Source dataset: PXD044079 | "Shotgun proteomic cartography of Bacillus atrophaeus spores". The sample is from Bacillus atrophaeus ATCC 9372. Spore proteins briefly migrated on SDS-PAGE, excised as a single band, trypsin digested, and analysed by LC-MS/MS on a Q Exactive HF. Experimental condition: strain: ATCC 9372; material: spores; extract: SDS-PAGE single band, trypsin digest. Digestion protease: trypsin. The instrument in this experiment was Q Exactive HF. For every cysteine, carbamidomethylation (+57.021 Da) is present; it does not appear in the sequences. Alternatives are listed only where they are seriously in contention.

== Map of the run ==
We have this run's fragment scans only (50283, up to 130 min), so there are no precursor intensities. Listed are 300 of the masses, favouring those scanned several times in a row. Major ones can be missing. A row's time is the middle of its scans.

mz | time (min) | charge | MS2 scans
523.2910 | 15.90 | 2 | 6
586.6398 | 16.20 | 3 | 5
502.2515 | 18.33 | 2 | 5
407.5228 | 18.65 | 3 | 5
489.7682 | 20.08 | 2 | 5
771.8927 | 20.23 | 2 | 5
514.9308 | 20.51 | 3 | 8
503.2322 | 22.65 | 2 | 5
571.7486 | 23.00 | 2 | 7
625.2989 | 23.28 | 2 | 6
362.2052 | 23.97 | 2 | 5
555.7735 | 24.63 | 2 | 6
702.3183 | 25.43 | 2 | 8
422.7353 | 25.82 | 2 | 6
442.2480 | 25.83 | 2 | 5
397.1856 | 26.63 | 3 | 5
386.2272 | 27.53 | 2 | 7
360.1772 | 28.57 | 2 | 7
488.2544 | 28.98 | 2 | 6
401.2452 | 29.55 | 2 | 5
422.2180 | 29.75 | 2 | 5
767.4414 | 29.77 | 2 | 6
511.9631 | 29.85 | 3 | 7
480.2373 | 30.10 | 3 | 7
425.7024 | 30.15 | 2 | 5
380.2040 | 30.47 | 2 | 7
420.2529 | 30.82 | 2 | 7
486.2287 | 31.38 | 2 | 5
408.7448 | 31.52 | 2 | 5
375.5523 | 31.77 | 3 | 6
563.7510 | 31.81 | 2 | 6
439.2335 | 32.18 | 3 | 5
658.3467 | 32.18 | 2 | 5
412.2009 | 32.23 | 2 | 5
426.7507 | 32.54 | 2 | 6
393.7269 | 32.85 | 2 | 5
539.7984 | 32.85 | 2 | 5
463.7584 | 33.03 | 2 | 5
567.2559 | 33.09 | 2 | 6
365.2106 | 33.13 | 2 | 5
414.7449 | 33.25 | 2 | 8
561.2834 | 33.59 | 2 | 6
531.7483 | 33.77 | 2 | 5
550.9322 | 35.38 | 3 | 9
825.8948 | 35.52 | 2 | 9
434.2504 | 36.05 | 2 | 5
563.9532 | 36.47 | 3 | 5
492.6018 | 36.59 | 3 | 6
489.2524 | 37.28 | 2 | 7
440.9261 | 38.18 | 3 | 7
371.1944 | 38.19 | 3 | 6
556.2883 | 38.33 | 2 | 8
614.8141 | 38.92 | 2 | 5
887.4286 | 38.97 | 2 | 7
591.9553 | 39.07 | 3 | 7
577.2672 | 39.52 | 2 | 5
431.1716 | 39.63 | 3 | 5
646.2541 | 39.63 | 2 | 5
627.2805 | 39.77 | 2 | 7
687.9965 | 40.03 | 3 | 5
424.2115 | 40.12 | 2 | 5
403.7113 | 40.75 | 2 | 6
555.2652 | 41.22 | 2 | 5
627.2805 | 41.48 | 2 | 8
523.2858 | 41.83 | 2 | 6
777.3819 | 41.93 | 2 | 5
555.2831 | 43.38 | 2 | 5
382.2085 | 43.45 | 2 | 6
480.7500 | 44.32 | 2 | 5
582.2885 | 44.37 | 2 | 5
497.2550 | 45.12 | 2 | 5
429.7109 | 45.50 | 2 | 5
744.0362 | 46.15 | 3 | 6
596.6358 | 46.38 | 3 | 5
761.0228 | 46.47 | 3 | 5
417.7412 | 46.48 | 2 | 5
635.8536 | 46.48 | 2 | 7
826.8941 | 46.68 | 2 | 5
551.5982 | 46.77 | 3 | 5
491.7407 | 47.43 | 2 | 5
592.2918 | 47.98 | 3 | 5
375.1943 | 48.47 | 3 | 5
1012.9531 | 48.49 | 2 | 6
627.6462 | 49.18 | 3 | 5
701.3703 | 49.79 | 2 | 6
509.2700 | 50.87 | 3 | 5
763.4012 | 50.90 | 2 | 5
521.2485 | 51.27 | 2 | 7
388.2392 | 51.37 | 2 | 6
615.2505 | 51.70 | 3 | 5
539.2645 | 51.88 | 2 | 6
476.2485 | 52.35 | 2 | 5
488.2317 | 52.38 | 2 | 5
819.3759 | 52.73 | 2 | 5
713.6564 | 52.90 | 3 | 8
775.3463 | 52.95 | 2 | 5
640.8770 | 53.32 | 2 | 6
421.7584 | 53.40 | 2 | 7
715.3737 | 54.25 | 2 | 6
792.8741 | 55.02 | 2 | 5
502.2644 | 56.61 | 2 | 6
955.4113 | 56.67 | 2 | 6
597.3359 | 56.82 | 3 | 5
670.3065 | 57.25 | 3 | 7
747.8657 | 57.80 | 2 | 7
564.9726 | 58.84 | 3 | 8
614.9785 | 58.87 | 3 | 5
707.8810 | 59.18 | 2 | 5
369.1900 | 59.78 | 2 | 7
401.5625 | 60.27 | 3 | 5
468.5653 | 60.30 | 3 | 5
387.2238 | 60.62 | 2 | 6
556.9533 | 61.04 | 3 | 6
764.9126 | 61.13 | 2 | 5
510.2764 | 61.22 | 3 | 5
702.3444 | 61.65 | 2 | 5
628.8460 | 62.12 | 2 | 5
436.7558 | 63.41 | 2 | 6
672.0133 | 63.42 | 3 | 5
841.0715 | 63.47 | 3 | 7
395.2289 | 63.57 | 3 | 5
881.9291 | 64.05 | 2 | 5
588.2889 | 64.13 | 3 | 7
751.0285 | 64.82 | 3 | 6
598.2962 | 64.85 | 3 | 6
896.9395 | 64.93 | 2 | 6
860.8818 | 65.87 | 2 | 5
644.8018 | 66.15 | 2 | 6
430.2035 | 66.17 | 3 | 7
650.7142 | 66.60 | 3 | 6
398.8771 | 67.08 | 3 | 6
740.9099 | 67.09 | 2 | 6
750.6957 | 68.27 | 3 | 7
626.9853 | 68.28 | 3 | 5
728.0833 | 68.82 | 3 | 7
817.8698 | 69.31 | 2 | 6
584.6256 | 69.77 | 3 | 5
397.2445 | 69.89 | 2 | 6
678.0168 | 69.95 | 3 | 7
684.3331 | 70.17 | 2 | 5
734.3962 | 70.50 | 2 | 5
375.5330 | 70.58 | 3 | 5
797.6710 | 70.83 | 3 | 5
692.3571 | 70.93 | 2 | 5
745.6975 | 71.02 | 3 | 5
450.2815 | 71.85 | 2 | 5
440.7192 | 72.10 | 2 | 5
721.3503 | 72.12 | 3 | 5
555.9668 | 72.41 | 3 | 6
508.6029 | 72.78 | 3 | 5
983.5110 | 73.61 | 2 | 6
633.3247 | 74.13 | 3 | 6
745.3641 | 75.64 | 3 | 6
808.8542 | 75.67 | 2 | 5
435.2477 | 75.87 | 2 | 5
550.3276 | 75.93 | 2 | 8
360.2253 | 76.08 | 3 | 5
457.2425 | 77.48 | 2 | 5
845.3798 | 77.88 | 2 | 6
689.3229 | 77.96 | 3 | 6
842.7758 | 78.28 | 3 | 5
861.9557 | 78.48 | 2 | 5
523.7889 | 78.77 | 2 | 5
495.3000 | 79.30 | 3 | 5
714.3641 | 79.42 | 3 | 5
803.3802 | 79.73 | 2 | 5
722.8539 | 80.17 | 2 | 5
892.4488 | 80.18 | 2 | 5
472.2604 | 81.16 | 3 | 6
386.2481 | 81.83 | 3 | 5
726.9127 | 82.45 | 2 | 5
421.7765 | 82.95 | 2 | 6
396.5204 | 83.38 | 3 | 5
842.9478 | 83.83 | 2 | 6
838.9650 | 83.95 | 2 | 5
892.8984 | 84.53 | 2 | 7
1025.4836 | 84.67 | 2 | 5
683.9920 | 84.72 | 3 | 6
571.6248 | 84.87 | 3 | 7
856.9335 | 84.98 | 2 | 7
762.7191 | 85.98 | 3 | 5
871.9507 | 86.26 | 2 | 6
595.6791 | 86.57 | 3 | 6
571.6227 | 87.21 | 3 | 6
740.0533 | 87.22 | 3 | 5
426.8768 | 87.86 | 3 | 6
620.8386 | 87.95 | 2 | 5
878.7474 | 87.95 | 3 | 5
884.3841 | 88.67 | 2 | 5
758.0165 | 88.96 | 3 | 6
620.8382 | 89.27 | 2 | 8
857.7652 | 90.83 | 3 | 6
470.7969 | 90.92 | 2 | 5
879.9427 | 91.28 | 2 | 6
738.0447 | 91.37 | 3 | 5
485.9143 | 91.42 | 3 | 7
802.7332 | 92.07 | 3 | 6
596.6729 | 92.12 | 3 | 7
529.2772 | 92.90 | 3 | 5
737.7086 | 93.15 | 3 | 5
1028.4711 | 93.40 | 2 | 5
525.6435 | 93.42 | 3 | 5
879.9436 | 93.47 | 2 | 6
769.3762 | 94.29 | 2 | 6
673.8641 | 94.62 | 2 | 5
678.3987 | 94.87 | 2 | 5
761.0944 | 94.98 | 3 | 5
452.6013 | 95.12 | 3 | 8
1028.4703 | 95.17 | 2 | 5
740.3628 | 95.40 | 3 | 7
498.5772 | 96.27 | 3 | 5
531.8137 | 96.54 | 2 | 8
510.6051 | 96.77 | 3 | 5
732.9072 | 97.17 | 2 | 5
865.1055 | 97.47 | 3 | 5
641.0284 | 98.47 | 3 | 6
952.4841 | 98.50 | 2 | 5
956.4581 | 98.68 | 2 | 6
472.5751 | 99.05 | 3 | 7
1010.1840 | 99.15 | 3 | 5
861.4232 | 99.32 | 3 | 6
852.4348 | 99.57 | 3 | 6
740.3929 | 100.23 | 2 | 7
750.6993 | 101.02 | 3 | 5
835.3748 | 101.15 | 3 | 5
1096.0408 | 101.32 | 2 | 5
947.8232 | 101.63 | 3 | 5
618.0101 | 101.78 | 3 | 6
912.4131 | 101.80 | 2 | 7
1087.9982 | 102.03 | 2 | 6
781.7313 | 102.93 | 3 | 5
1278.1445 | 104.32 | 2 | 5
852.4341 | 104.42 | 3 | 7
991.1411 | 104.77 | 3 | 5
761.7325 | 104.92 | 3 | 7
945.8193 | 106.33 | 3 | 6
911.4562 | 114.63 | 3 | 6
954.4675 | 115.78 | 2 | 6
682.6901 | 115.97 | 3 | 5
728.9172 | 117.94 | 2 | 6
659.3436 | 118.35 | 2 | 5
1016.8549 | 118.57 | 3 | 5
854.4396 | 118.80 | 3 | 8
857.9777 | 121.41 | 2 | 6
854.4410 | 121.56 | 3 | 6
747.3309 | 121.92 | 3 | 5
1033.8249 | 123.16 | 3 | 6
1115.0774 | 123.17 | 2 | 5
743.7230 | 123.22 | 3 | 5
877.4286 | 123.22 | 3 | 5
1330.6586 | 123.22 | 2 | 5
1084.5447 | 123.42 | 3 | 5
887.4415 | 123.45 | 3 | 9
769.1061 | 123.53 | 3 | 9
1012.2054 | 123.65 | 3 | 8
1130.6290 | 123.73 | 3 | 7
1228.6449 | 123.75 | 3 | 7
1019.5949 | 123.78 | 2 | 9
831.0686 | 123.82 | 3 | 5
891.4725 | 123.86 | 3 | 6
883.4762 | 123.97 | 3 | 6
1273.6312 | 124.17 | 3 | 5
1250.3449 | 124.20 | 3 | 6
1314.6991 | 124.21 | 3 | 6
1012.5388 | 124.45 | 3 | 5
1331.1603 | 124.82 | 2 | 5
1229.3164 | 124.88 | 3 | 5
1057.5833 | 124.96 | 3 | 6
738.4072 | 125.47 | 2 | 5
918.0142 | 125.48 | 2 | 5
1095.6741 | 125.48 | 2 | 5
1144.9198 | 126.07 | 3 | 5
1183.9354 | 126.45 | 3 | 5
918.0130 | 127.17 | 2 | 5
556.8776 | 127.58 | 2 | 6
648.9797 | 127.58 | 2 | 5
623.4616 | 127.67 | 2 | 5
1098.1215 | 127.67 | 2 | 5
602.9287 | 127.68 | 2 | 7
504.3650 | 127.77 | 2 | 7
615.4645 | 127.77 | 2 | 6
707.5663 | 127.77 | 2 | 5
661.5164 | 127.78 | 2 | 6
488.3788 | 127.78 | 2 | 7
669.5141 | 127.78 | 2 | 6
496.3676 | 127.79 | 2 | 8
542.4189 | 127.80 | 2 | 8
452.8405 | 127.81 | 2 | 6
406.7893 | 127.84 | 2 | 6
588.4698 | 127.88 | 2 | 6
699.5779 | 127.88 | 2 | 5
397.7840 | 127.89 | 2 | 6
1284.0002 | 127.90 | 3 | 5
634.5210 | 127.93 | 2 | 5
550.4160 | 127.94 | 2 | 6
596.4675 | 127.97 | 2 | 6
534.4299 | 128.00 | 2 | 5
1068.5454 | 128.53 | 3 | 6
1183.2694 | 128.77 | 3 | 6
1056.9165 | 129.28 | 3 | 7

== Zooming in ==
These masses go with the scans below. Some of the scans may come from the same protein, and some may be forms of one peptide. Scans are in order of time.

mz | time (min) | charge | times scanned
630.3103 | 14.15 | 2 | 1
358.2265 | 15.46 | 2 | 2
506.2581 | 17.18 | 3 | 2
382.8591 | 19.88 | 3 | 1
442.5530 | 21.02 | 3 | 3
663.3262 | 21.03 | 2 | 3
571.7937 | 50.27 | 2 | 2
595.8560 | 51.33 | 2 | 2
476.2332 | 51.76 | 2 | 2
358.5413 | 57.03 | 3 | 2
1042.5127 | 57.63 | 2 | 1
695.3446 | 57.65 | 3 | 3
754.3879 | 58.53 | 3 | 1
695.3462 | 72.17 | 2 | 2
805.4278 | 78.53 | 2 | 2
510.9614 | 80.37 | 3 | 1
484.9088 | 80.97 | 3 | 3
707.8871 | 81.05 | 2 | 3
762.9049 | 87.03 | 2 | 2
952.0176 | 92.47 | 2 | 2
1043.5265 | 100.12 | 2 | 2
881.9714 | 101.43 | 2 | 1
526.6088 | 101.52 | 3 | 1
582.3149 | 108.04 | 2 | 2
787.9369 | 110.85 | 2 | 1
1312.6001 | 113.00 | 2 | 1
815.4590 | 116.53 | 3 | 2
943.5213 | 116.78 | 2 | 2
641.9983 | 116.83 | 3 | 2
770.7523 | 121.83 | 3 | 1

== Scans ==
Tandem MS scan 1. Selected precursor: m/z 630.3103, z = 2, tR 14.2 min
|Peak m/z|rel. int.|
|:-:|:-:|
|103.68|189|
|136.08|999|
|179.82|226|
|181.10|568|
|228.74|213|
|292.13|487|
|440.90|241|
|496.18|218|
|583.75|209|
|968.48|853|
Identified fragments:
968.48	y10
292.13	b2 +YQ
136.08	Imm-Y
ID: YQGGNNAGHTIK
P(correct): 0.60

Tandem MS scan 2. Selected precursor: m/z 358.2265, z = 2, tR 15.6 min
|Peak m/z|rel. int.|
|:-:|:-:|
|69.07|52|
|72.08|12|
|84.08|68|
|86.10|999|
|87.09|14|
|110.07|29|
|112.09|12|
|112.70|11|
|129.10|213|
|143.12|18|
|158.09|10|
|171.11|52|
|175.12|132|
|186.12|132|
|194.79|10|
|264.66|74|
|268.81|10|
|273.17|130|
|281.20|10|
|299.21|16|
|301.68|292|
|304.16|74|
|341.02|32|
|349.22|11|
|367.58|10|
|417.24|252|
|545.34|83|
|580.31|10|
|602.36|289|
Identified fragments:
417.24	y4
545.34	y5 +K
273.17	y5++
171.11	b2 +GI
299.21	b3 +K
129.10	y1-H2O
264.66	y5-NH3++
281.20	b3-H2O
143.12	a2
349.22	precursor-H2O++
84.08	Imm-K-NH3
86.10	Imm-L/I
ID: GIKQAAK
P(correct): 0.60

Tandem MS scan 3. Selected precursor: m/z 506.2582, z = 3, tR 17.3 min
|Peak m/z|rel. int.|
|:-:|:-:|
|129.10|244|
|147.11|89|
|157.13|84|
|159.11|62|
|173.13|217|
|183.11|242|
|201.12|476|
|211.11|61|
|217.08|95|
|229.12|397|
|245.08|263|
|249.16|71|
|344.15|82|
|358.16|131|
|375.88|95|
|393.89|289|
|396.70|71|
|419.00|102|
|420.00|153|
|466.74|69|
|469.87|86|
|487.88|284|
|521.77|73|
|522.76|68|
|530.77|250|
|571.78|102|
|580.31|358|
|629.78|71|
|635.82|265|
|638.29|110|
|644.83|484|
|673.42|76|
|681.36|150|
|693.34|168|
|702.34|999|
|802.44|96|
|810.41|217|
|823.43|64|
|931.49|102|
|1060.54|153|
Identified fragments:
147.11	y1 +K
931.49	y8
1060.54	y9 +E
530.77	y9++
580.31	y10++ +V
644.83	y11++ +E
702.34	y12++ +D
229.12	b2 +LD
358.16	b3 +E
129.10	y1-H2O
521.77	y9-H2O++
635.82	y11-H2O++
693.34	y12-H2O++
211.11	b2-H2O
201.12	a2
217.08	internal DE-CO
245.08	internal DE
344.15	internal DEV
ID: LDEVEEERKGANK
P(correct): 0.99

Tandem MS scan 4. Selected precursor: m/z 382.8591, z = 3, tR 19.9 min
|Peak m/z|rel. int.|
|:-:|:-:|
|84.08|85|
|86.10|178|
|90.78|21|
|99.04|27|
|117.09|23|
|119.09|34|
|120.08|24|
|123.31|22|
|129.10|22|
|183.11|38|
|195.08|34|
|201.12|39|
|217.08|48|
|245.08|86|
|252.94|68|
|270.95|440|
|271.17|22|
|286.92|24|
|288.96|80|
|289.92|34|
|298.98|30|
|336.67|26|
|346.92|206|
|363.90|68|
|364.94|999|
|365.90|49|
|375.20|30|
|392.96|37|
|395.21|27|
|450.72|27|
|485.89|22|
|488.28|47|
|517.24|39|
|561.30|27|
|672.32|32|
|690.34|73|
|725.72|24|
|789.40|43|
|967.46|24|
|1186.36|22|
Against scan 3, this peptide measures about 370.20 Da lighter. Moved by the same mass, divided by the ion's charge: scan 3's y8 to 561.30 (y4 here), y9 to 690.34 (y5 here), y10++ to 395.21 (y6++ here), y12++ to 517.24 (y8++ here).
Identified fragments:
561.30	y4
690.34	y5 +E
789.40	y6 +V
395.21	y6++
517.24	y8++ +DE
129.10	y1-H2O
672.32	y5-H2O
336.67	y5-H2O++
450.72	y7-H2O++
201.12	a2
84.08	Imm-K-NH3
86.10	Imm-L/I
ID: LDEVEEERK
P(correct): 0.99

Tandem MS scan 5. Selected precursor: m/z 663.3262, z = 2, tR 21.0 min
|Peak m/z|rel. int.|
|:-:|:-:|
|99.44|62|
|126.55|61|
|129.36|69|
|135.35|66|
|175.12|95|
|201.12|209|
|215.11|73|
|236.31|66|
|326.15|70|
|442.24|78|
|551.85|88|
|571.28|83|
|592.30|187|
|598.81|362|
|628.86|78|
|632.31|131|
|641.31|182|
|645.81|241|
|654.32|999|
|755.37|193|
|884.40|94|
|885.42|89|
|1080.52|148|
Identified fragments:
175.12	y1 +R
592.30	y6
755.37	y7 +Y
884.40	y8 +E
598.81	y11++ +VGR
442.24	b4
571.28	b5 +E
215.11	y2-NH3
1080.52	y10-NH3
201.12	a2
654.32	precursor-H2O++
ID: EVGREYGTTTGR
P(correct): 0.90

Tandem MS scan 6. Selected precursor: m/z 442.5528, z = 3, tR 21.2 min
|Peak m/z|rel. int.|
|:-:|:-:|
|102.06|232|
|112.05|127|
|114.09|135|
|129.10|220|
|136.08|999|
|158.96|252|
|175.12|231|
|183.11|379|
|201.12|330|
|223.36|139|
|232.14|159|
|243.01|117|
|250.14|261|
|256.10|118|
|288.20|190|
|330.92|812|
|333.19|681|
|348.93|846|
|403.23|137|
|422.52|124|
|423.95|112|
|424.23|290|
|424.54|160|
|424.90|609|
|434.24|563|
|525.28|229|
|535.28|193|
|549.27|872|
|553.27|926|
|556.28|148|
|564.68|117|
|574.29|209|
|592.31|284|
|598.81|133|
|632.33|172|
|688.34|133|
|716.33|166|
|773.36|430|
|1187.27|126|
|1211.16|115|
The same neutral mass as scan 5, in a different charge state and at about the same time. Shared peaks include that scan's y1, y6 and y11++.
Identified fragments:
175.12	y1 +R
232.14	y2 +G
333.19	y3 +T
434.24	y4 +T
535.28	y5 +T
592.31	y6 +G
549.27	y10++
598.81	y11++ +V
574.29	y6-H2O
424.23	b4-H2O
553.27	b5-H2O
716.33	b6-H2O
773.36	b7-H2O
102.06	a1
201.12	a2
136.08	Imm-Y
ID: EVGREYGTTTGR
P(correct): 0.99

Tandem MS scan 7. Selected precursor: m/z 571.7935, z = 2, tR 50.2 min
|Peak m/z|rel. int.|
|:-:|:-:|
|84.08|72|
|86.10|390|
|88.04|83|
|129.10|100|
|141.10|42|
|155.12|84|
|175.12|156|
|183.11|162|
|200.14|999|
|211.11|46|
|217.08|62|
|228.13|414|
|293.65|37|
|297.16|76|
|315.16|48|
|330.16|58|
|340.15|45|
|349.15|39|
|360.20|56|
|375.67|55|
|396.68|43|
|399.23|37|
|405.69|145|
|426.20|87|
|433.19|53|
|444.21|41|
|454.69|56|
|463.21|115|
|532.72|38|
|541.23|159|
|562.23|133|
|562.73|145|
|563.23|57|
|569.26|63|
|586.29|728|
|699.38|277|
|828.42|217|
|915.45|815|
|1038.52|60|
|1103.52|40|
Identified fragments:
175.12	y1 +R
360.20	y3 +NA
586.29	y5 +PE
293.65	y5++
699.38	y6 +L
828.42	y7 +E
915.45	y8 +S
228.13	b2 +NL
315.16	b3 +S
444.21	b4 +E
569.26	y5-NH3
211.11	b2-NH3
297.16	b3-H2O
426.20	b4-H2O
200.14	a2
217.08	internal SE
330.16	internal LSE
86.10	Imm-L/I
ID: NLSELPENAR
P(correct): 0.99

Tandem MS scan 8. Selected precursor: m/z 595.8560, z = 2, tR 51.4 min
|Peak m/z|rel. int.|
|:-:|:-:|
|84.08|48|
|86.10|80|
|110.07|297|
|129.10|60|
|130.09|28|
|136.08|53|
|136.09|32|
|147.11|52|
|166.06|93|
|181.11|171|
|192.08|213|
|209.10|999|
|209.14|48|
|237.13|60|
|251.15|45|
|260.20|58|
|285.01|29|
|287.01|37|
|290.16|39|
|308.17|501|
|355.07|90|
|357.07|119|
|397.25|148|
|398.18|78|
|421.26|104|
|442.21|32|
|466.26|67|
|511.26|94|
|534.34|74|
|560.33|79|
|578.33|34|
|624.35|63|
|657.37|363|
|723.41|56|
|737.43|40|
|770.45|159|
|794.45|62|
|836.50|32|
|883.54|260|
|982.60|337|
Identified fragments:
147.11	y1 +K
260.20	y2 +L
397.25	y3 +H
657.37	y5 +PY
770.45	y6 +L
883.54	y7 +I
982.60	y8 +V
560.33	y9++ +H
209.10	b2 +AH
308.17	b3 +V
421.26	b4 +I
534.34	b5 +L
794.45	b7 +PY
466.26	b8++ +H
129.10	y1-H2O
130.09	y1-NH3
290.16	b3-H2O
181.11	a2
209.14	internal HV-CO
237.13	internal HV
251.15	internal HL
398.18	internal PYH
511.26	internal LPYH
84.08	Imm-K-NH3
86.10	Imm-L/I
110.07	Imm-H
136.08	Imm-Y
ID: AHVILPYHLK
P(correct): 0.99

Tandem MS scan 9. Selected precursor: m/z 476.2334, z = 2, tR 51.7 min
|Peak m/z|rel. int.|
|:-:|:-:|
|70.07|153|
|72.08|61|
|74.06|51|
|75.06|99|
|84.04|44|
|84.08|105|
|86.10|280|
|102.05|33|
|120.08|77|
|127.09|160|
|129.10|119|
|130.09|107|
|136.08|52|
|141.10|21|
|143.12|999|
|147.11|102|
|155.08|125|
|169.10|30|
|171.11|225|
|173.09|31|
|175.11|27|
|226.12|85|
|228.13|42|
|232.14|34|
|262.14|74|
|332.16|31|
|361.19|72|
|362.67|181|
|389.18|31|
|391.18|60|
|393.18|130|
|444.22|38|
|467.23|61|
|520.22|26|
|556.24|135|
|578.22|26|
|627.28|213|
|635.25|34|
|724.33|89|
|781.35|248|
Identified fragments:
147.11	y1 +K
262.14	y2 +D
393.18	y3 +M
556.24	y4 +Y
627.28	y5 +A
724.33	y6 +P
362.67	y6++
781.35	y7 +G
391.18	y7++
171.11	b2 +GI
228.13	b3 +G
129.10	y1-H2O
130.09	y1-NH3
143.12	a2
467.23	precursor-H2O++
127.09	internal GP-CO
141.10	internal PA-CO
155.08	internal GP
169.10	internal PA
226.12	internal GPA
332.16	internal PAY
389.18	internal GPAY
578.22	internal PAYMD
70.07	Imm-P
84.08	Imm-K-NH3
86.10	Imm-L/I
136.08	Imm-Y
ID: GIGPAYMDK
P(correct): 0.99

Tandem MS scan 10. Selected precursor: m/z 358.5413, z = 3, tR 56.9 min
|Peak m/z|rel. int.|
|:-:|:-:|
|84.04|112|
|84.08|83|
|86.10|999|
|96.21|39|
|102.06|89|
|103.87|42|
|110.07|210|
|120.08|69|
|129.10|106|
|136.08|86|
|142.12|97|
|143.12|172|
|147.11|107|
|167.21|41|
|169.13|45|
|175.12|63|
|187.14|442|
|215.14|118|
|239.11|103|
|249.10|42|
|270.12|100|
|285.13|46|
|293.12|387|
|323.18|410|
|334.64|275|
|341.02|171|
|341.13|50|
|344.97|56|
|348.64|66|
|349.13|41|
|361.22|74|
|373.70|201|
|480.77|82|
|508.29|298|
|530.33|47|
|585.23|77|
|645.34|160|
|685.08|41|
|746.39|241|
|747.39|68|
Identified fragments:
175.12	y1 +R
361.22	y3 +VS
508.29	y4 +F
645.34	y5 +H
323.18	y5++
746.39	y6 +T
373.70	y6++
480.77	y8++ +TI
215.14	b2 +LT
187.14	a2
239.11	internal TH
285.13	internal HF
86.10	Imm-L/I
110.07	Imm-H
120.08	Imm-F
ID: LTITHFVSR
P(correct): 0.99

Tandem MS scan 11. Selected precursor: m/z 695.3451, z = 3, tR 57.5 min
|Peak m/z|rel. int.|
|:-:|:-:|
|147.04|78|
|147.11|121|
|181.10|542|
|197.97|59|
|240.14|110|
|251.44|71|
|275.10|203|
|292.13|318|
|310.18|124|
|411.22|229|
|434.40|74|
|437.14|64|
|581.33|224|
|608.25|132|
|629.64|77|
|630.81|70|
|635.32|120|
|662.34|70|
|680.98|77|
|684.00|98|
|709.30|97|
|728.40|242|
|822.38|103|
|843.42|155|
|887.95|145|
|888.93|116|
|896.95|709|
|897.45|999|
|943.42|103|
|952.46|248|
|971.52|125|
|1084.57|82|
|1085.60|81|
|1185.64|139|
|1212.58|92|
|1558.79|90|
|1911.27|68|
Identified fragments:
147.11	y1 +K
310.18	y2 +Y
411.22	y3 +T
581.33	y5 +GI
843.42	y7 +FD
971.52	y8 +K
1185.64	y10 +TI
896.95	y17++
292.13	b2 +YQ
887.95	y17-H2O++
952.46	y18-NH3++
275.10	b2-NH3
897.45	y17++ iso1
ID: YQGGNNAGHTIKFDGITYK
P(correct): 0.90

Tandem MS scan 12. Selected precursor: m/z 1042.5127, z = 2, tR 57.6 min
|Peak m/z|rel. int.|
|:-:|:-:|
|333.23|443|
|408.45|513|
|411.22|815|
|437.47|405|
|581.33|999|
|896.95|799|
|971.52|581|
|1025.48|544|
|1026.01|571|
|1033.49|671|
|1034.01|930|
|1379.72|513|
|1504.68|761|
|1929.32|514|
The same neutral mass as scan 11, in a different charge state and at about the same time. The peaks in common include that scan's y3, y5, y8 and y17++.
Identified fragments:
411.22	y3 +TYK
581.33	y5 +GI
971.52	y8 +KFD
1379.72	y12
896.95	y17++
1034.01	precursor-NH3++
ID: YQGGNNAGHTIKFDGITYK
P(correct): 0.90

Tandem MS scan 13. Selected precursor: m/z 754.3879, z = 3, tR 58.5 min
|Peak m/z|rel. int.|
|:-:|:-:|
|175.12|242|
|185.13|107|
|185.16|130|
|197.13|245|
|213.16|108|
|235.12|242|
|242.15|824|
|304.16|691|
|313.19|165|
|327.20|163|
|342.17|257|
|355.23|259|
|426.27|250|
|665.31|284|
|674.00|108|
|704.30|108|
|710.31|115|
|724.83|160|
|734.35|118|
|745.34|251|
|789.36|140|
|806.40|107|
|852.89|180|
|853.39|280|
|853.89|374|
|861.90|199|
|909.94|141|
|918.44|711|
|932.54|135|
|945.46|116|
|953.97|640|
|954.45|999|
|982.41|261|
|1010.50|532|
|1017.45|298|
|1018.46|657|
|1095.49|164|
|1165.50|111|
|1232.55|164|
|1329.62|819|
Identified fragments:
175.12	y1 +R
304.16	y2 +E
710.31	y5 +YQD
982.41	y8 +NSA
1095.49	y9 +L
1232.55	y10 +H
1329.62	y11 +P
665.31	y11++
861.90	y14++ +QQH
918.44	y15++ +L
953.97	y16++ +A
1010.50	y17++ +L
674.00	y17+++
242.15	b3 +AAV
355.23	b4 +L
426.27	b5 +A
932.54	b9
724.83	y12-H2O++
789.36	y13-NH3++
852.89	y14-H2O++
853.39	y14-NH3++
909.94	y15-NH3++
945.46	y16-NH3++
185.13	internal LA
185.16	internal VL-CO
213.16	internal VL
235.12	internal HP
313.19	internal ALQ
853.89	y14-NH3++ iso1
ID: AAVLALQQHPHLNSAYQDER
P(correct): 0.99

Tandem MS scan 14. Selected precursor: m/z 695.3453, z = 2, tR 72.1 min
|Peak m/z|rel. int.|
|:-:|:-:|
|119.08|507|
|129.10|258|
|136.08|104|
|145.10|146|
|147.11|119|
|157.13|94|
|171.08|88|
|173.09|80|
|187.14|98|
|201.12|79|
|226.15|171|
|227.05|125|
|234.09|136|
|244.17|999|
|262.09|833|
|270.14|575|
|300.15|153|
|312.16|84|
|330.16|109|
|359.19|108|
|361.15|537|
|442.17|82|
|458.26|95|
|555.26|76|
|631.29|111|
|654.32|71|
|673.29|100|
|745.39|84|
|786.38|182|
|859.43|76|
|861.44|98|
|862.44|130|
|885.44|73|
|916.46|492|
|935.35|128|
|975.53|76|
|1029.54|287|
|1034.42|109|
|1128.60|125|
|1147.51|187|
Identified fragments:
147.11	y1 +K
244.17	y2 +P
359.19	y3 +D
458.26	y4 +V
745.39	y7 +GMV
859.43	y8 +N
916.46	y9 +G
1029.54	y10 +I
1128.60	y11 +V
262.09	b2 +TC
361.15	b3 +V
129.10	y1-H2O
226.15	y2-H2O
234.09	a2
312.16	internal VDP
ID: TCVIGNGMVVDPK
P(correct): 0.99

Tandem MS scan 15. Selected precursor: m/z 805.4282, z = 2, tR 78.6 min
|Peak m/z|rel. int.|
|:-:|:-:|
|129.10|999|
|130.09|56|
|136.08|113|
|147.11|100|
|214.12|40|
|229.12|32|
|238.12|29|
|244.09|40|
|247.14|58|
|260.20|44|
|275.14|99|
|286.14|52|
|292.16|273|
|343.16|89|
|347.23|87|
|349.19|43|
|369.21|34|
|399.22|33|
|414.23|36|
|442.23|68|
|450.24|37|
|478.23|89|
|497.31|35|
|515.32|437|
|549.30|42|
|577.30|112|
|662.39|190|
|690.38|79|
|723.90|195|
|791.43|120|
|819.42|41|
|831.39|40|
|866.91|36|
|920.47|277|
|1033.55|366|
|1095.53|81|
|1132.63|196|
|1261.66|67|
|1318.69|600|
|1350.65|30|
Identified fragments:
147.11	y1 +K
260.20	y2 +L
347.23	y3 +S
515.32	y5 +PA
662.39	y6 +F
791.43	y7 +E
920.47	y8 +E
1033.55	y9 +I
1132.63	y10 +V
1261.66	y11 +E
1318.69	y12 +G
723.90	y13++ +K
292.16	b2 +YK
349.19	b3 +G
478.23	b4 +E
577.30	b5 +V
690.38	b6 +I
819.42	b7 +E
1095.53	b9 +EF
1350.65	b12 +PAS
129.10	y1-H2O
130.09	y1-NH3
497.31	y5-H2O
275.14	b2-NH3
450.24	a4
549.30	a5
229.12	internal EV
286.14	internal GEV
369.21	internal PASL
399.22	internal GEVI
414.23	internal KGEV
136.08	Imm-Y
ID: YKGEVIEEFPASLK
P(correct): 0.99

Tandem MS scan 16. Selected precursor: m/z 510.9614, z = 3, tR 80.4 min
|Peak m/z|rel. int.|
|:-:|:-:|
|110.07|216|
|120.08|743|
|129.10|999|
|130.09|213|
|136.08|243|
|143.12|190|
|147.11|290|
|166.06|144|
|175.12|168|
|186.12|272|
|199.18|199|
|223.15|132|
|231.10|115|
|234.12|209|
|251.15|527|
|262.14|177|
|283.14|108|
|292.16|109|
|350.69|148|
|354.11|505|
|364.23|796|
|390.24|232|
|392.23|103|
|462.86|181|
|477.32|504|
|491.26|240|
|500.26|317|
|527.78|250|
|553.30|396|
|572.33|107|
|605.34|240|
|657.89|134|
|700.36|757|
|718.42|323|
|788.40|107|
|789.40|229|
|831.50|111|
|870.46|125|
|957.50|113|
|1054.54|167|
Identified fragments:
147.11	y1 +K
262.14	y2 +D
390.24	y3 +K
553.30	y4 +Y
700.36	y5 +F
350.69	y5++
870.46	y7 +GI
957.50	y8 +S
1054.54	y9 +P
527.78	y9++
251.15	b2 +LH
364.23	b3 +L
477.32	b4 +I
718.42	b7 +PSG
831.50	b8 +I
129.10	y1-H2O
130.09	y1-NH3
223.15	a2
292.16	internal YK
110.07	Imm-H
120.08	Imm-F
136.08	Imm-Y
ID: LHLIPSGIFYKDK
P(correct): 0.99

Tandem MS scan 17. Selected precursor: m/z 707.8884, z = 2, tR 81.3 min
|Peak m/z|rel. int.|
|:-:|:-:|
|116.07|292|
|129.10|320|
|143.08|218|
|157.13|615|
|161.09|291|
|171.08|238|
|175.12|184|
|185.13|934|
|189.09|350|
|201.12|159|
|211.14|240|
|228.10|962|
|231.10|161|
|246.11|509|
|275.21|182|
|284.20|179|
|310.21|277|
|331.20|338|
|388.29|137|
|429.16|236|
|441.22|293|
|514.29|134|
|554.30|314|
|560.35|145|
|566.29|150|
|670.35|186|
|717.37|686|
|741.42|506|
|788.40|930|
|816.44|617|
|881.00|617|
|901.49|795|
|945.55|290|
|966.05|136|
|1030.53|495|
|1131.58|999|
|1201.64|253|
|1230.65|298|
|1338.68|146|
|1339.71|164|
Identified fragments:
175.12	y1 +R
441.22	y3 +HE
554.30	y4 +L
717.37	y5 +Y
788.40	y6 +A
901.49	y7 +L
1030.53	y8 +E
1131.58	y9 +T
566.29	y9++
1230.65	y10 +V
185.13	b2 +AL
284.20	b3 +V
157.13	a2
201.12	internal VT
231.10	internal TE
ID: ALVTELAYLHER
P(correct): 0.99
Probable second peptide in the scan: STGLPLVLHGGTGIPTDDIKK, 3+, precursor 707.06. Ions: b2 189.09, b3 246.11, y2 275.21, y3 388.29, y7 816.44, y12 1201.64

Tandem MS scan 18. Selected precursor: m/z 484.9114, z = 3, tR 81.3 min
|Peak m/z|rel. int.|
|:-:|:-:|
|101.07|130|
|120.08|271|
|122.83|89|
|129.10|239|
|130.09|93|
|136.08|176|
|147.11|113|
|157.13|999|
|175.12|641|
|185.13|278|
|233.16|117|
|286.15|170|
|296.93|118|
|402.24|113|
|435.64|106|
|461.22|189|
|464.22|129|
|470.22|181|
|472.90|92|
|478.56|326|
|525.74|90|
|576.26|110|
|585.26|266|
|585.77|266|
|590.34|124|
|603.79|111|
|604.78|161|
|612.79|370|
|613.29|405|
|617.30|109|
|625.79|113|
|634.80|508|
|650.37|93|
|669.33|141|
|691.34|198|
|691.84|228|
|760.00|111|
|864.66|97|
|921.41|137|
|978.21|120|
Identified fragments:
175.12	y1 +R
470.22	y7++
585.26	y9++ +TE
634.80	y10++ +V
691.34	y11++ +L
185.13	b2 +AL
576.26	y9-H2O++
625.79	y10-H2O++
157.13	a2
136.08	Imm-Y
585.77	y9++ iso1
691.84	y11++ iso1
ID: ALVTELAYLHER with a calcium ion in place of two protons (+37.947 Da); the site is not settled
P(correct): 0.40

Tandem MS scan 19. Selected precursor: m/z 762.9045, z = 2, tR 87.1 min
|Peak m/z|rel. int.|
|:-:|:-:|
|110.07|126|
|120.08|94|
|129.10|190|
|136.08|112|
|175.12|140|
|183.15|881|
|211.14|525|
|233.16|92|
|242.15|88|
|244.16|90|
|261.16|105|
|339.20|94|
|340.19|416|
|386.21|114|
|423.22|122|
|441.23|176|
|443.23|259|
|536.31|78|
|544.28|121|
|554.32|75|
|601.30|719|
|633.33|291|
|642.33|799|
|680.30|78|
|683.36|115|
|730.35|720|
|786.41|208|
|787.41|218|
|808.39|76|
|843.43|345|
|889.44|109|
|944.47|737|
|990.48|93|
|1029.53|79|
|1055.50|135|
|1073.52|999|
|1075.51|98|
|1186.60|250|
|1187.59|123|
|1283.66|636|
Identified fragments:
175.12	y1 +R
386.21	y4 +PGG
443.23	y5 +G
544.28	y6 +T
601.30	y7 +G
730.35	y8 +E
843.43	y9 +L
944.47	y10 +T
1073.52	y11 +E
1186.60	y12 +I
1283.66	y13 +P
642.33	y13++
242.15	b3 +AGI
339.20	b4 +P
1055.50	y11-H2O
633.33	y13-H2O++
183.15	internal IP-CO
211.14	internal IP
340.19	internal PIE
441.23	internal PIET
683.36	internal PIETLE
ID: AGIPIETLEGTGPGGR
P(correct): 0.99

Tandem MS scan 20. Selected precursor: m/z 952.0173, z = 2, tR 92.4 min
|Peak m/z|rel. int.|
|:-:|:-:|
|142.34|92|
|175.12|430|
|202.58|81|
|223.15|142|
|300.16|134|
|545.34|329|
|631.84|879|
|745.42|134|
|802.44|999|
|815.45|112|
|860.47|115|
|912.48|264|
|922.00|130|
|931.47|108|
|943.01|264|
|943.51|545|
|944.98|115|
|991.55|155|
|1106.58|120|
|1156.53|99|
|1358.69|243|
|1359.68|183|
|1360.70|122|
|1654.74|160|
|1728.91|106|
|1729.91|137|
Identified fragments:
175.12	y1 +R
545.34	y4 +KLE
745.42	y6 +AE
991.55	y8 +VF
1106.58	y9 +D
631.84	y10++ +R
802.44	y13++ +LLD
300.16	b3 +IAD
912.48	b8
1358.69	b12
1728.91	b15 +KLE
1359.68	y11-H2O
1360.70	y11-NH3
943.01	precursor-H2O++
943.51	precursor-NH3++
1729.91	b15 iso1
ID: IADLLDRDVFAEKLER
P(correct): 0.90

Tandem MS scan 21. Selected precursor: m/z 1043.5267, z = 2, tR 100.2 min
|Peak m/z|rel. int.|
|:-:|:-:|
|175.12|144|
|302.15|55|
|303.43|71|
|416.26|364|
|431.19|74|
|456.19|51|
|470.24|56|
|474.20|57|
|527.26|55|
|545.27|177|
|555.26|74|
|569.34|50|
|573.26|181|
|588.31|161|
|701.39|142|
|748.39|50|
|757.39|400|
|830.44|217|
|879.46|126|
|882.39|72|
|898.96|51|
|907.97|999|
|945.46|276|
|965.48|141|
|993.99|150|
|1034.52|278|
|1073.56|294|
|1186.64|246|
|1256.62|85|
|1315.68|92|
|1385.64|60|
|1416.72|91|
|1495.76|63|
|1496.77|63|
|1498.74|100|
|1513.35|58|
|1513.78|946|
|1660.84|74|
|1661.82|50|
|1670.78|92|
Identified fragments:
175.12	y1 +R
416.26	y3 +QI
588.31	y5 +GD
701.39	y6 +I
830.44	y7 +E
945.46	y8 +D
1073.56	y9 +K
1186.64	y10 +L
1315.68	y11 +E
1416.72	y12 +T
1513.78	y13 +P
757.39	y13++
1660.84	y14 +F
879.46	y15++ +P
907.97	y16++ +G
965.48	y17++ +D
993.99	y18++ +G
573.26	b6
1256.62	b12
1385.64	b13 +E
1498.74	b14 +I
1670.78	b16 +GD
1495.76	y13-H2O
1496.77	y13-NH3
748.39	y13-H2O++
898.96	y16-H2O++
555.26	b6-H2O
882.39	b9-H2O
545.27	a6
1034.52	precursor-H2O++
302.15	internal GPF
ID: VGDGPFPTELKDEIGDQIR
P(correct): 0.99

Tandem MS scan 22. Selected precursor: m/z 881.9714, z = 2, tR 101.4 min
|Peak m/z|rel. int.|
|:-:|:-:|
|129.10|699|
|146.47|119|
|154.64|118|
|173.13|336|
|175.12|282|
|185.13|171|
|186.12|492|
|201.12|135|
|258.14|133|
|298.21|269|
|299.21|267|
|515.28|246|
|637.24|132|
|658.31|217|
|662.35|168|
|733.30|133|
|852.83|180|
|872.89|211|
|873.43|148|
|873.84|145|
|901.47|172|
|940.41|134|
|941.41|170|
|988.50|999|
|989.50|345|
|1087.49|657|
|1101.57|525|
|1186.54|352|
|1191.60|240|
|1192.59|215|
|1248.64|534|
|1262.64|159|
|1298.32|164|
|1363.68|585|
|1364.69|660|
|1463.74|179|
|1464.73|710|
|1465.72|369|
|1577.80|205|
Identified fragments:
175.12	y1 +R
901.47	y8
988.50	y9 +S
1101.57	y10 +L
1248.64	y11 +F
1363.68	y12 +D
1464.73	y13 +T
1577.80	y14 +I
186.12	b2 +GK
299.21	b3 +I
515.28	b5 +TD
662.35	b6 +F
173.13	internal LS-CO
185.13	internal IA
201.12	internal LS
1364.69	y12 iso1
ID: GKITDFLSENAEVIAR
P(correct): 0.99

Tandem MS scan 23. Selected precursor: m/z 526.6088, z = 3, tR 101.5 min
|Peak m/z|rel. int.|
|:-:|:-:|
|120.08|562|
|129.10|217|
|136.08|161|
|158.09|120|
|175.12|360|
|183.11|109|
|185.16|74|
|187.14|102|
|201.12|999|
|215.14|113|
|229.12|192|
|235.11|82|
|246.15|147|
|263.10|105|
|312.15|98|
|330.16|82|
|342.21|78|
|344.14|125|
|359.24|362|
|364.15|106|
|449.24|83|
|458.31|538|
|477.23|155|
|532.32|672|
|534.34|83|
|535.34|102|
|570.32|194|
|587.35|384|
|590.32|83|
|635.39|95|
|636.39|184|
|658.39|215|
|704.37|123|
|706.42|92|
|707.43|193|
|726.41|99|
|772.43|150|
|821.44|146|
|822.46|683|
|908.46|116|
Against scan 22, this peptide measures about 185.12 Da lighter. Recurring here: that scan's y1. Moved by the same mass: that scan's b5 to 330.16 (b3 here), b6 to 477.23 (b4 here).
Identified fragments:
175.12	y1 +R
246.15	y2 +A
359.24	y3 +I
458.31	y4 +V
587.35	y5 +E
658.39	y6 +A
772.43	y7 +N
215.14	b2 +IT
330.16	b3 +D
477.23	b4 +F
590.32	b5 +L
158.09	y1-NH3
342.21	y3-NH3
570.32	y5-NH3
312.15	b3-H2O
187.14	a2
449.24	a4
183.11	internal LS-H2O
201.12	internal LS
229.12	internal EV
235.11	internal DF-CO
263.10	internal DF
364.15	internal TDF
120.08	Imm-F
ID: ITDFLSENAEVIAR
P(correct): 0.99
Probable second peptide in the scan: NKVDIVGFGDPIFR, 3+, precursor 526.29. Ions: y4 532.32, y6 704.37, b7 726.41, y8 908.46

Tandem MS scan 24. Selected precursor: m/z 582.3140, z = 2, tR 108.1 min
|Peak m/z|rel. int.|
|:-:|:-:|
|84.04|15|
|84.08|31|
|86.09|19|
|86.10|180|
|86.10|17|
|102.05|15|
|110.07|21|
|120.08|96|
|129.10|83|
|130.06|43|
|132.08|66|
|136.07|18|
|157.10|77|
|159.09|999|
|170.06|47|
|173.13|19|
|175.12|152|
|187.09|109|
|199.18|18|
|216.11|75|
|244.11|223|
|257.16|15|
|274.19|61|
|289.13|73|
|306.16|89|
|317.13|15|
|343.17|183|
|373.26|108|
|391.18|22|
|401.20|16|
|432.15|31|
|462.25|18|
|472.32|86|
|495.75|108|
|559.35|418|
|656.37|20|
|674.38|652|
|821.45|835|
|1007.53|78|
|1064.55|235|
Identified fragments:
175.12	y1 +R
274.19	y2 +V
373.26	y3 +V
472.32	y4 +V
559.35	y5 +S
674.38	y6 +D
821.45	y7 +F
1007.53	y8 +W
1064.55	y9 +G
157.10	b2 +VG
343.17	b3 +W
257.16	y2-NH3
656.37	y6-H2O
495.75	y8-NH3++
129.10	a2
216.11	internal GW-CO
244.11	internal GW
391.18	internal GWF
401.20	internal DSVV
120.08	Imm-F
159.09	Imm-W
ID: VGWFDSVVVR
P(correct): 0.99

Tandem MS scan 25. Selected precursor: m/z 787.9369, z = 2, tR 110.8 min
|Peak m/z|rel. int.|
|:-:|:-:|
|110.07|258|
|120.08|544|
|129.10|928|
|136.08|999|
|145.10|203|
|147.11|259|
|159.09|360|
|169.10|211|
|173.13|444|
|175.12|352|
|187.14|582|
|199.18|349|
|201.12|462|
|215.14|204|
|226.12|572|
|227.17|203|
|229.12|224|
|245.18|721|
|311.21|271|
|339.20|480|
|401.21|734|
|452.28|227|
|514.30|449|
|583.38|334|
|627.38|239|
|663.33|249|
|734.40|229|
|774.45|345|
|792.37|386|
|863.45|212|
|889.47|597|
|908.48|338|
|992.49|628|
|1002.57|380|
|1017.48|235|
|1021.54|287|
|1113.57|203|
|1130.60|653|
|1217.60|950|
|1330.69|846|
Identified fragments:
245.18	y2 +IL
583.38	y6
201.12	b2 +TV
734.40	b6
863.45	b7 +E
992.49	b8 +E
1217.60	b11 +PAG
1330.69	b12 +L
227.17	y2-H2O
311.21	b3-H2O
173.13	a2
226.12	internal PAG
339.20	internal PAGL
452.28	internal PAGLI
136.08	Imm-Y
ID: TVKEYLEEPAGLIL
P(correct): 0.90
Probable second peptide in the scan: TAIGKEETLSTVQLDFLLPER, 3+, precursor 787.43. Ions: y1 175.12, y3 401.21, y4 514.30, y5 627.38, y6 774.45, y7 889.47

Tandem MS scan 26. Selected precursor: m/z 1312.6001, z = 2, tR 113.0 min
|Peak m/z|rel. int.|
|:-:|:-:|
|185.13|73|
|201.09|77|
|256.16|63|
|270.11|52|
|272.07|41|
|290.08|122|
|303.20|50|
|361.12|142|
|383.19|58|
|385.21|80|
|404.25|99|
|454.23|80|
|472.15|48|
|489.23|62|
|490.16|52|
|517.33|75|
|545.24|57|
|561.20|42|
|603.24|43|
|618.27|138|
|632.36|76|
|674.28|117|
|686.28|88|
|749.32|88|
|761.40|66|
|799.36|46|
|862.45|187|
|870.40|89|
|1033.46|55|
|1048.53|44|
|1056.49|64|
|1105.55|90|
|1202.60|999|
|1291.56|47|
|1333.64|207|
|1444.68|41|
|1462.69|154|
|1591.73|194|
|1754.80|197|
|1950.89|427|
Identified fragments:
303.20	y3 +GVK
404.25	y4 +T
517.33	y5 +I
632.36	y6 +D
761.40	y7 +E
862.45	y8 +T
1048.53	y9 +W
1105.55	y10 +G
1202.60	y11 +P
1333.64	y12 +M
1462.69	y13 +E
1591.73	y14 +E
1754.80	y15 +Y
185.13	b2 +AL
256.16	b3 +A
385.21	b4 +E
545.24	b5 +C
674.28	b6 +E
870.40	b8 +PV
1033.46	b9 +Y
1291.56	b11 +EE
1444.68	y13-H2O
201.09	internal AE
272.07	internal EC-H2O
290.08	internal EC
361.12	internal AEC
489.23	internal EPVY
490.16	internal AECE
618.27	internal PVYEE
686.28	internal PGWTED
749.32	internal PVYEEM
ID: ALAECEPVYEEMPGWTEDITGVK
P(correct): 0.99

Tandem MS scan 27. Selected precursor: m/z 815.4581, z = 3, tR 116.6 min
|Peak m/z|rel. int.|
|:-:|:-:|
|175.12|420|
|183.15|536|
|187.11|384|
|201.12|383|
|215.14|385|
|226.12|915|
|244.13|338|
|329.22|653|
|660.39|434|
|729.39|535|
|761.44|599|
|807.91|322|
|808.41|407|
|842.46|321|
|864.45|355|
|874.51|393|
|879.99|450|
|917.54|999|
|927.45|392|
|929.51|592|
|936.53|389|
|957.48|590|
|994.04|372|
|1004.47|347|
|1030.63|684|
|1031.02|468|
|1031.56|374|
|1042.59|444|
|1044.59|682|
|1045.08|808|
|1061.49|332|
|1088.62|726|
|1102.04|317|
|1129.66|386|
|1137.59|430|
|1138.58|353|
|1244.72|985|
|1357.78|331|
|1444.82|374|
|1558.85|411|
Identified fragments: none
ID: none found

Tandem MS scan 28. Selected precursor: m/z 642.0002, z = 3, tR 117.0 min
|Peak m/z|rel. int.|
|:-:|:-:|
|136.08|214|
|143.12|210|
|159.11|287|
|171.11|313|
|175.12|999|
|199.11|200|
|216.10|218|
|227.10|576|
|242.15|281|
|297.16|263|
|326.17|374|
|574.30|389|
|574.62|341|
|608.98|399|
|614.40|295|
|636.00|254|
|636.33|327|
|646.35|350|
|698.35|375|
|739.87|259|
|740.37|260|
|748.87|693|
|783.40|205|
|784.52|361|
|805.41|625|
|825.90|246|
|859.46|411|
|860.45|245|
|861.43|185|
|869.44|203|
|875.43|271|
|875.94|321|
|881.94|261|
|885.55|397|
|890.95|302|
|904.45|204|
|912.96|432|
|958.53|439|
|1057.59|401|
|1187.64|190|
Identified fragments:
175.12	y1 +R
698.35	y13++
748.87	y14++ +T
805.41	y15++ +L
869.44	y16++ +Q
912.96	y17++ +S
608.98	y17+++
739.87	y14-H2O++
904.45	y17-NH3++
297.16	b3-H2O
159.11	a2
636.00	precursor-H2O+++
636.33	precursor-H2O+++ iso1
740.37	y14-H2O++ iso1
ID: VSQLTGIPLSIFSVGPDR with a calcium ion in place of two protons (+37.947 Da) (unlocalised)
P(correct): 0.40

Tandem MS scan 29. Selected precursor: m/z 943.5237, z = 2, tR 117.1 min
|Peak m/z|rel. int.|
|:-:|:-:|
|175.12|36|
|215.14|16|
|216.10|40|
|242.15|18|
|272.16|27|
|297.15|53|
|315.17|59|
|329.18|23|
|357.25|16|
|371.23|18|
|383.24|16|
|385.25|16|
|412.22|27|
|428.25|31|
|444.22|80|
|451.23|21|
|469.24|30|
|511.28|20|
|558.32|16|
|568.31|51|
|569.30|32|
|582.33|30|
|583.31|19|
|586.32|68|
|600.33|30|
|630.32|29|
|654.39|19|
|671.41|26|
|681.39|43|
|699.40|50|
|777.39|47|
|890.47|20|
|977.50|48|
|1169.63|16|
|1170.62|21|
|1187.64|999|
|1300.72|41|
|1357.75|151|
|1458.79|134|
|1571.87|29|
Identified fragments:
175.12	y1 +R
444.22	y4 +GPD
630.32	y6 +SV
777.39	y7 +F
890.47	y8 +I
977.50	y9 +S
1187.64	y11 +PL
1300.72	y12 +I
1357.75	y13 +G
1458.79	y14 +T
1571.87	y15 +L
315.17	b3 +VSQ
428.25	b4 +L
586.32	b6 +TG
699.40	b7 +I
1169.63	y11-H2O
1170.62	y11-NH3
297.15	b3-H2O
511.28	b5-H2O
568.31	b6-H2O
569.30	b6-NH3
681.39	b7-H2O
558.32	a6
671.41	a7
215.14	internal LT
216.10	internal SQ
242.15	internal QL
272.16	internal LTG
329.18	internal SQL
385.25	internal LTGI
ID: VSQLTGIPLSIFSVGPDR
P(correct): 0.99

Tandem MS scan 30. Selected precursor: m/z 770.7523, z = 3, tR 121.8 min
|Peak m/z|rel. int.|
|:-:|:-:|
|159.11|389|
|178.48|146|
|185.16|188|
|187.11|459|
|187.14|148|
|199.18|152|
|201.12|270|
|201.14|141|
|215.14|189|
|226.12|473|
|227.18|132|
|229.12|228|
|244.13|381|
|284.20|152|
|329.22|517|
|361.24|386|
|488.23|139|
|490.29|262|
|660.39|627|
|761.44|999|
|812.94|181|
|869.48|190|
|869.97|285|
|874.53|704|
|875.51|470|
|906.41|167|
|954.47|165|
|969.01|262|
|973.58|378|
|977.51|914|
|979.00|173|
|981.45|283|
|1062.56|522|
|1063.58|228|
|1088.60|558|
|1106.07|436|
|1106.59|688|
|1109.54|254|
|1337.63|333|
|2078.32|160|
Identified fragments: none
ID: unidentified

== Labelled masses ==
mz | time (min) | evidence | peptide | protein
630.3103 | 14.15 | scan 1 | YQGGNNAGHTIK (uncertain) | purA, if the peptide is right
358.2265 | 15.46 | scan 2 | GIKQAAK (uncertain) | Dihydrolipoamide acetyltransferase component of pyruvate dehydrogenase complex (A0ABM5LTZ1), if the peptide is right
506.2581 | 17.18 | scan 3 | LDEVEEERKGANK | purA
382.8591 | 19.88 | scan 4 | LDEVEEERK | purA
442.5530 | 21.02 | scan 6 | EVGREYGTTTGR | purA
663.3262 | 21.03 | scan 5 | EVGREYGTTTGR | purA
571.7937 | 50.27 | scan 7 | NLSELPENAR | purA
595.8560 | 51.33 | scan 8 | AHVILPYHLK | purA
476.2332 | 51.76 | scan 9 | GIGPAYMDK | purA
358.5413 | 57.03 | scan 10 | LTITHFVSR | Dihydrolipoamide acetyltransferase component of pyruvate dehydrogenase complex (A0ABM5LTZ1)
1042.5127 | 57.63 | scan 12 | YQGGNNAGHTIKFDGITYK | purA
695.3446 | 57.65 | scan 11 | YQGGNNAGHTIKFDGITYK | purA
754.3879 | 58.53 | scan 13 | AAVLALQQHPHLNSAYQDER | Dihydrolipoamide acetyltransferase component of pyruvate dehydrogenase complex (A0ABM5LTZ1)
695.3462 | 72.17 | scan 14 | TCVIGNGMVVDPK | purA
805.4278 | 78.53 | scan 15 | YKGEVIEEFPASLK | purA
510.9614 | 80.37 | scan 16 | LHLIPSGIFYKDK | purA
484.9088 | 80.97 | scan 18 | ALVTELAYLHER + a calcium ion in place of two protons (+37.947 Da) (site open) (only a guess) | purA, if the peptide is right
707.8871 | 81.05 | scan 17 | ALVTELAYLHER | purA
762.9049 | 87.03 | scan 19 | AGIPIETLEGTGPGGR | Dihydrolipoamide acetyltransferase component of pyruvate dehydrogenase complex (A0ABM5LTZ1)
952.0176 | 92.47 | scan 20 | IADLLDRDVFAEKLER | purA
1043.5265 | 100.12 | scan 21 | VGDGPFPTELKDEIGDQIR | purA
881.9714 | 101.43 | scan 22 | GKITDFLSENAEVIAR | purA
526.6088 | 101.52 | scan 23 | ITDFLSENAEVIAR | purA
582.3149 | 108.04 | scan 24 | VGWFDSVVVR | purA
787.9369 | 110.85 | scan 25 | TVKEYLEEPAGLIL | Dihydrolipoamide acetyltransferase component of pyruvate dehydrogenase complex (A0ABM5LTZ1)
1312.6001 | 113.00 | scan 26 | ALAECEPVYEEMPGWTEDITGVK | purA
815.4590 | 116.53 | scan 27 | unknown | -
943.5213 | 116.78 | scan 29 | VSQLTGIPLSIFSVGPDR | purA
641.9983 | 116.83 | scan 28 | VSQLTGIPLSIFSVGPDR, carrying a calcium ion in place of two protons (+37.947 Da) at an undetermined site (only a guess) | purA, if the peptide is right
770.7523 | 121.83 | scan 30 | unknown | -

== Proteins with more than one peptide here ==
- Scans 3, 4, 5, 6, 7, 8, 9, 11, 12, 14, 15, 16, 17, 20, 21, 22, 23, 24, 26 and 29: 18 peptides of Adenylosuccinate synthetase (purA, A0ABM5M3I2). These scans cover residues 17-89, 102-124, 131-139, 147-162, 272-302, 306-315, 348-394 and 400-417 of its 430 residues. Scans 1, 18 and 28 may belong here too.
- Scans 10, 13, 19 and 25: 4 peptides of Dihydrolipoamide acetyltransferase component of pyruvate dehydrogenase complex (BATR1942_01650, A0ABM5LTZ1). These scans cover residues 131-146, 229-257 and 387-400 of its 400 residues. Scan 2 may belong here too.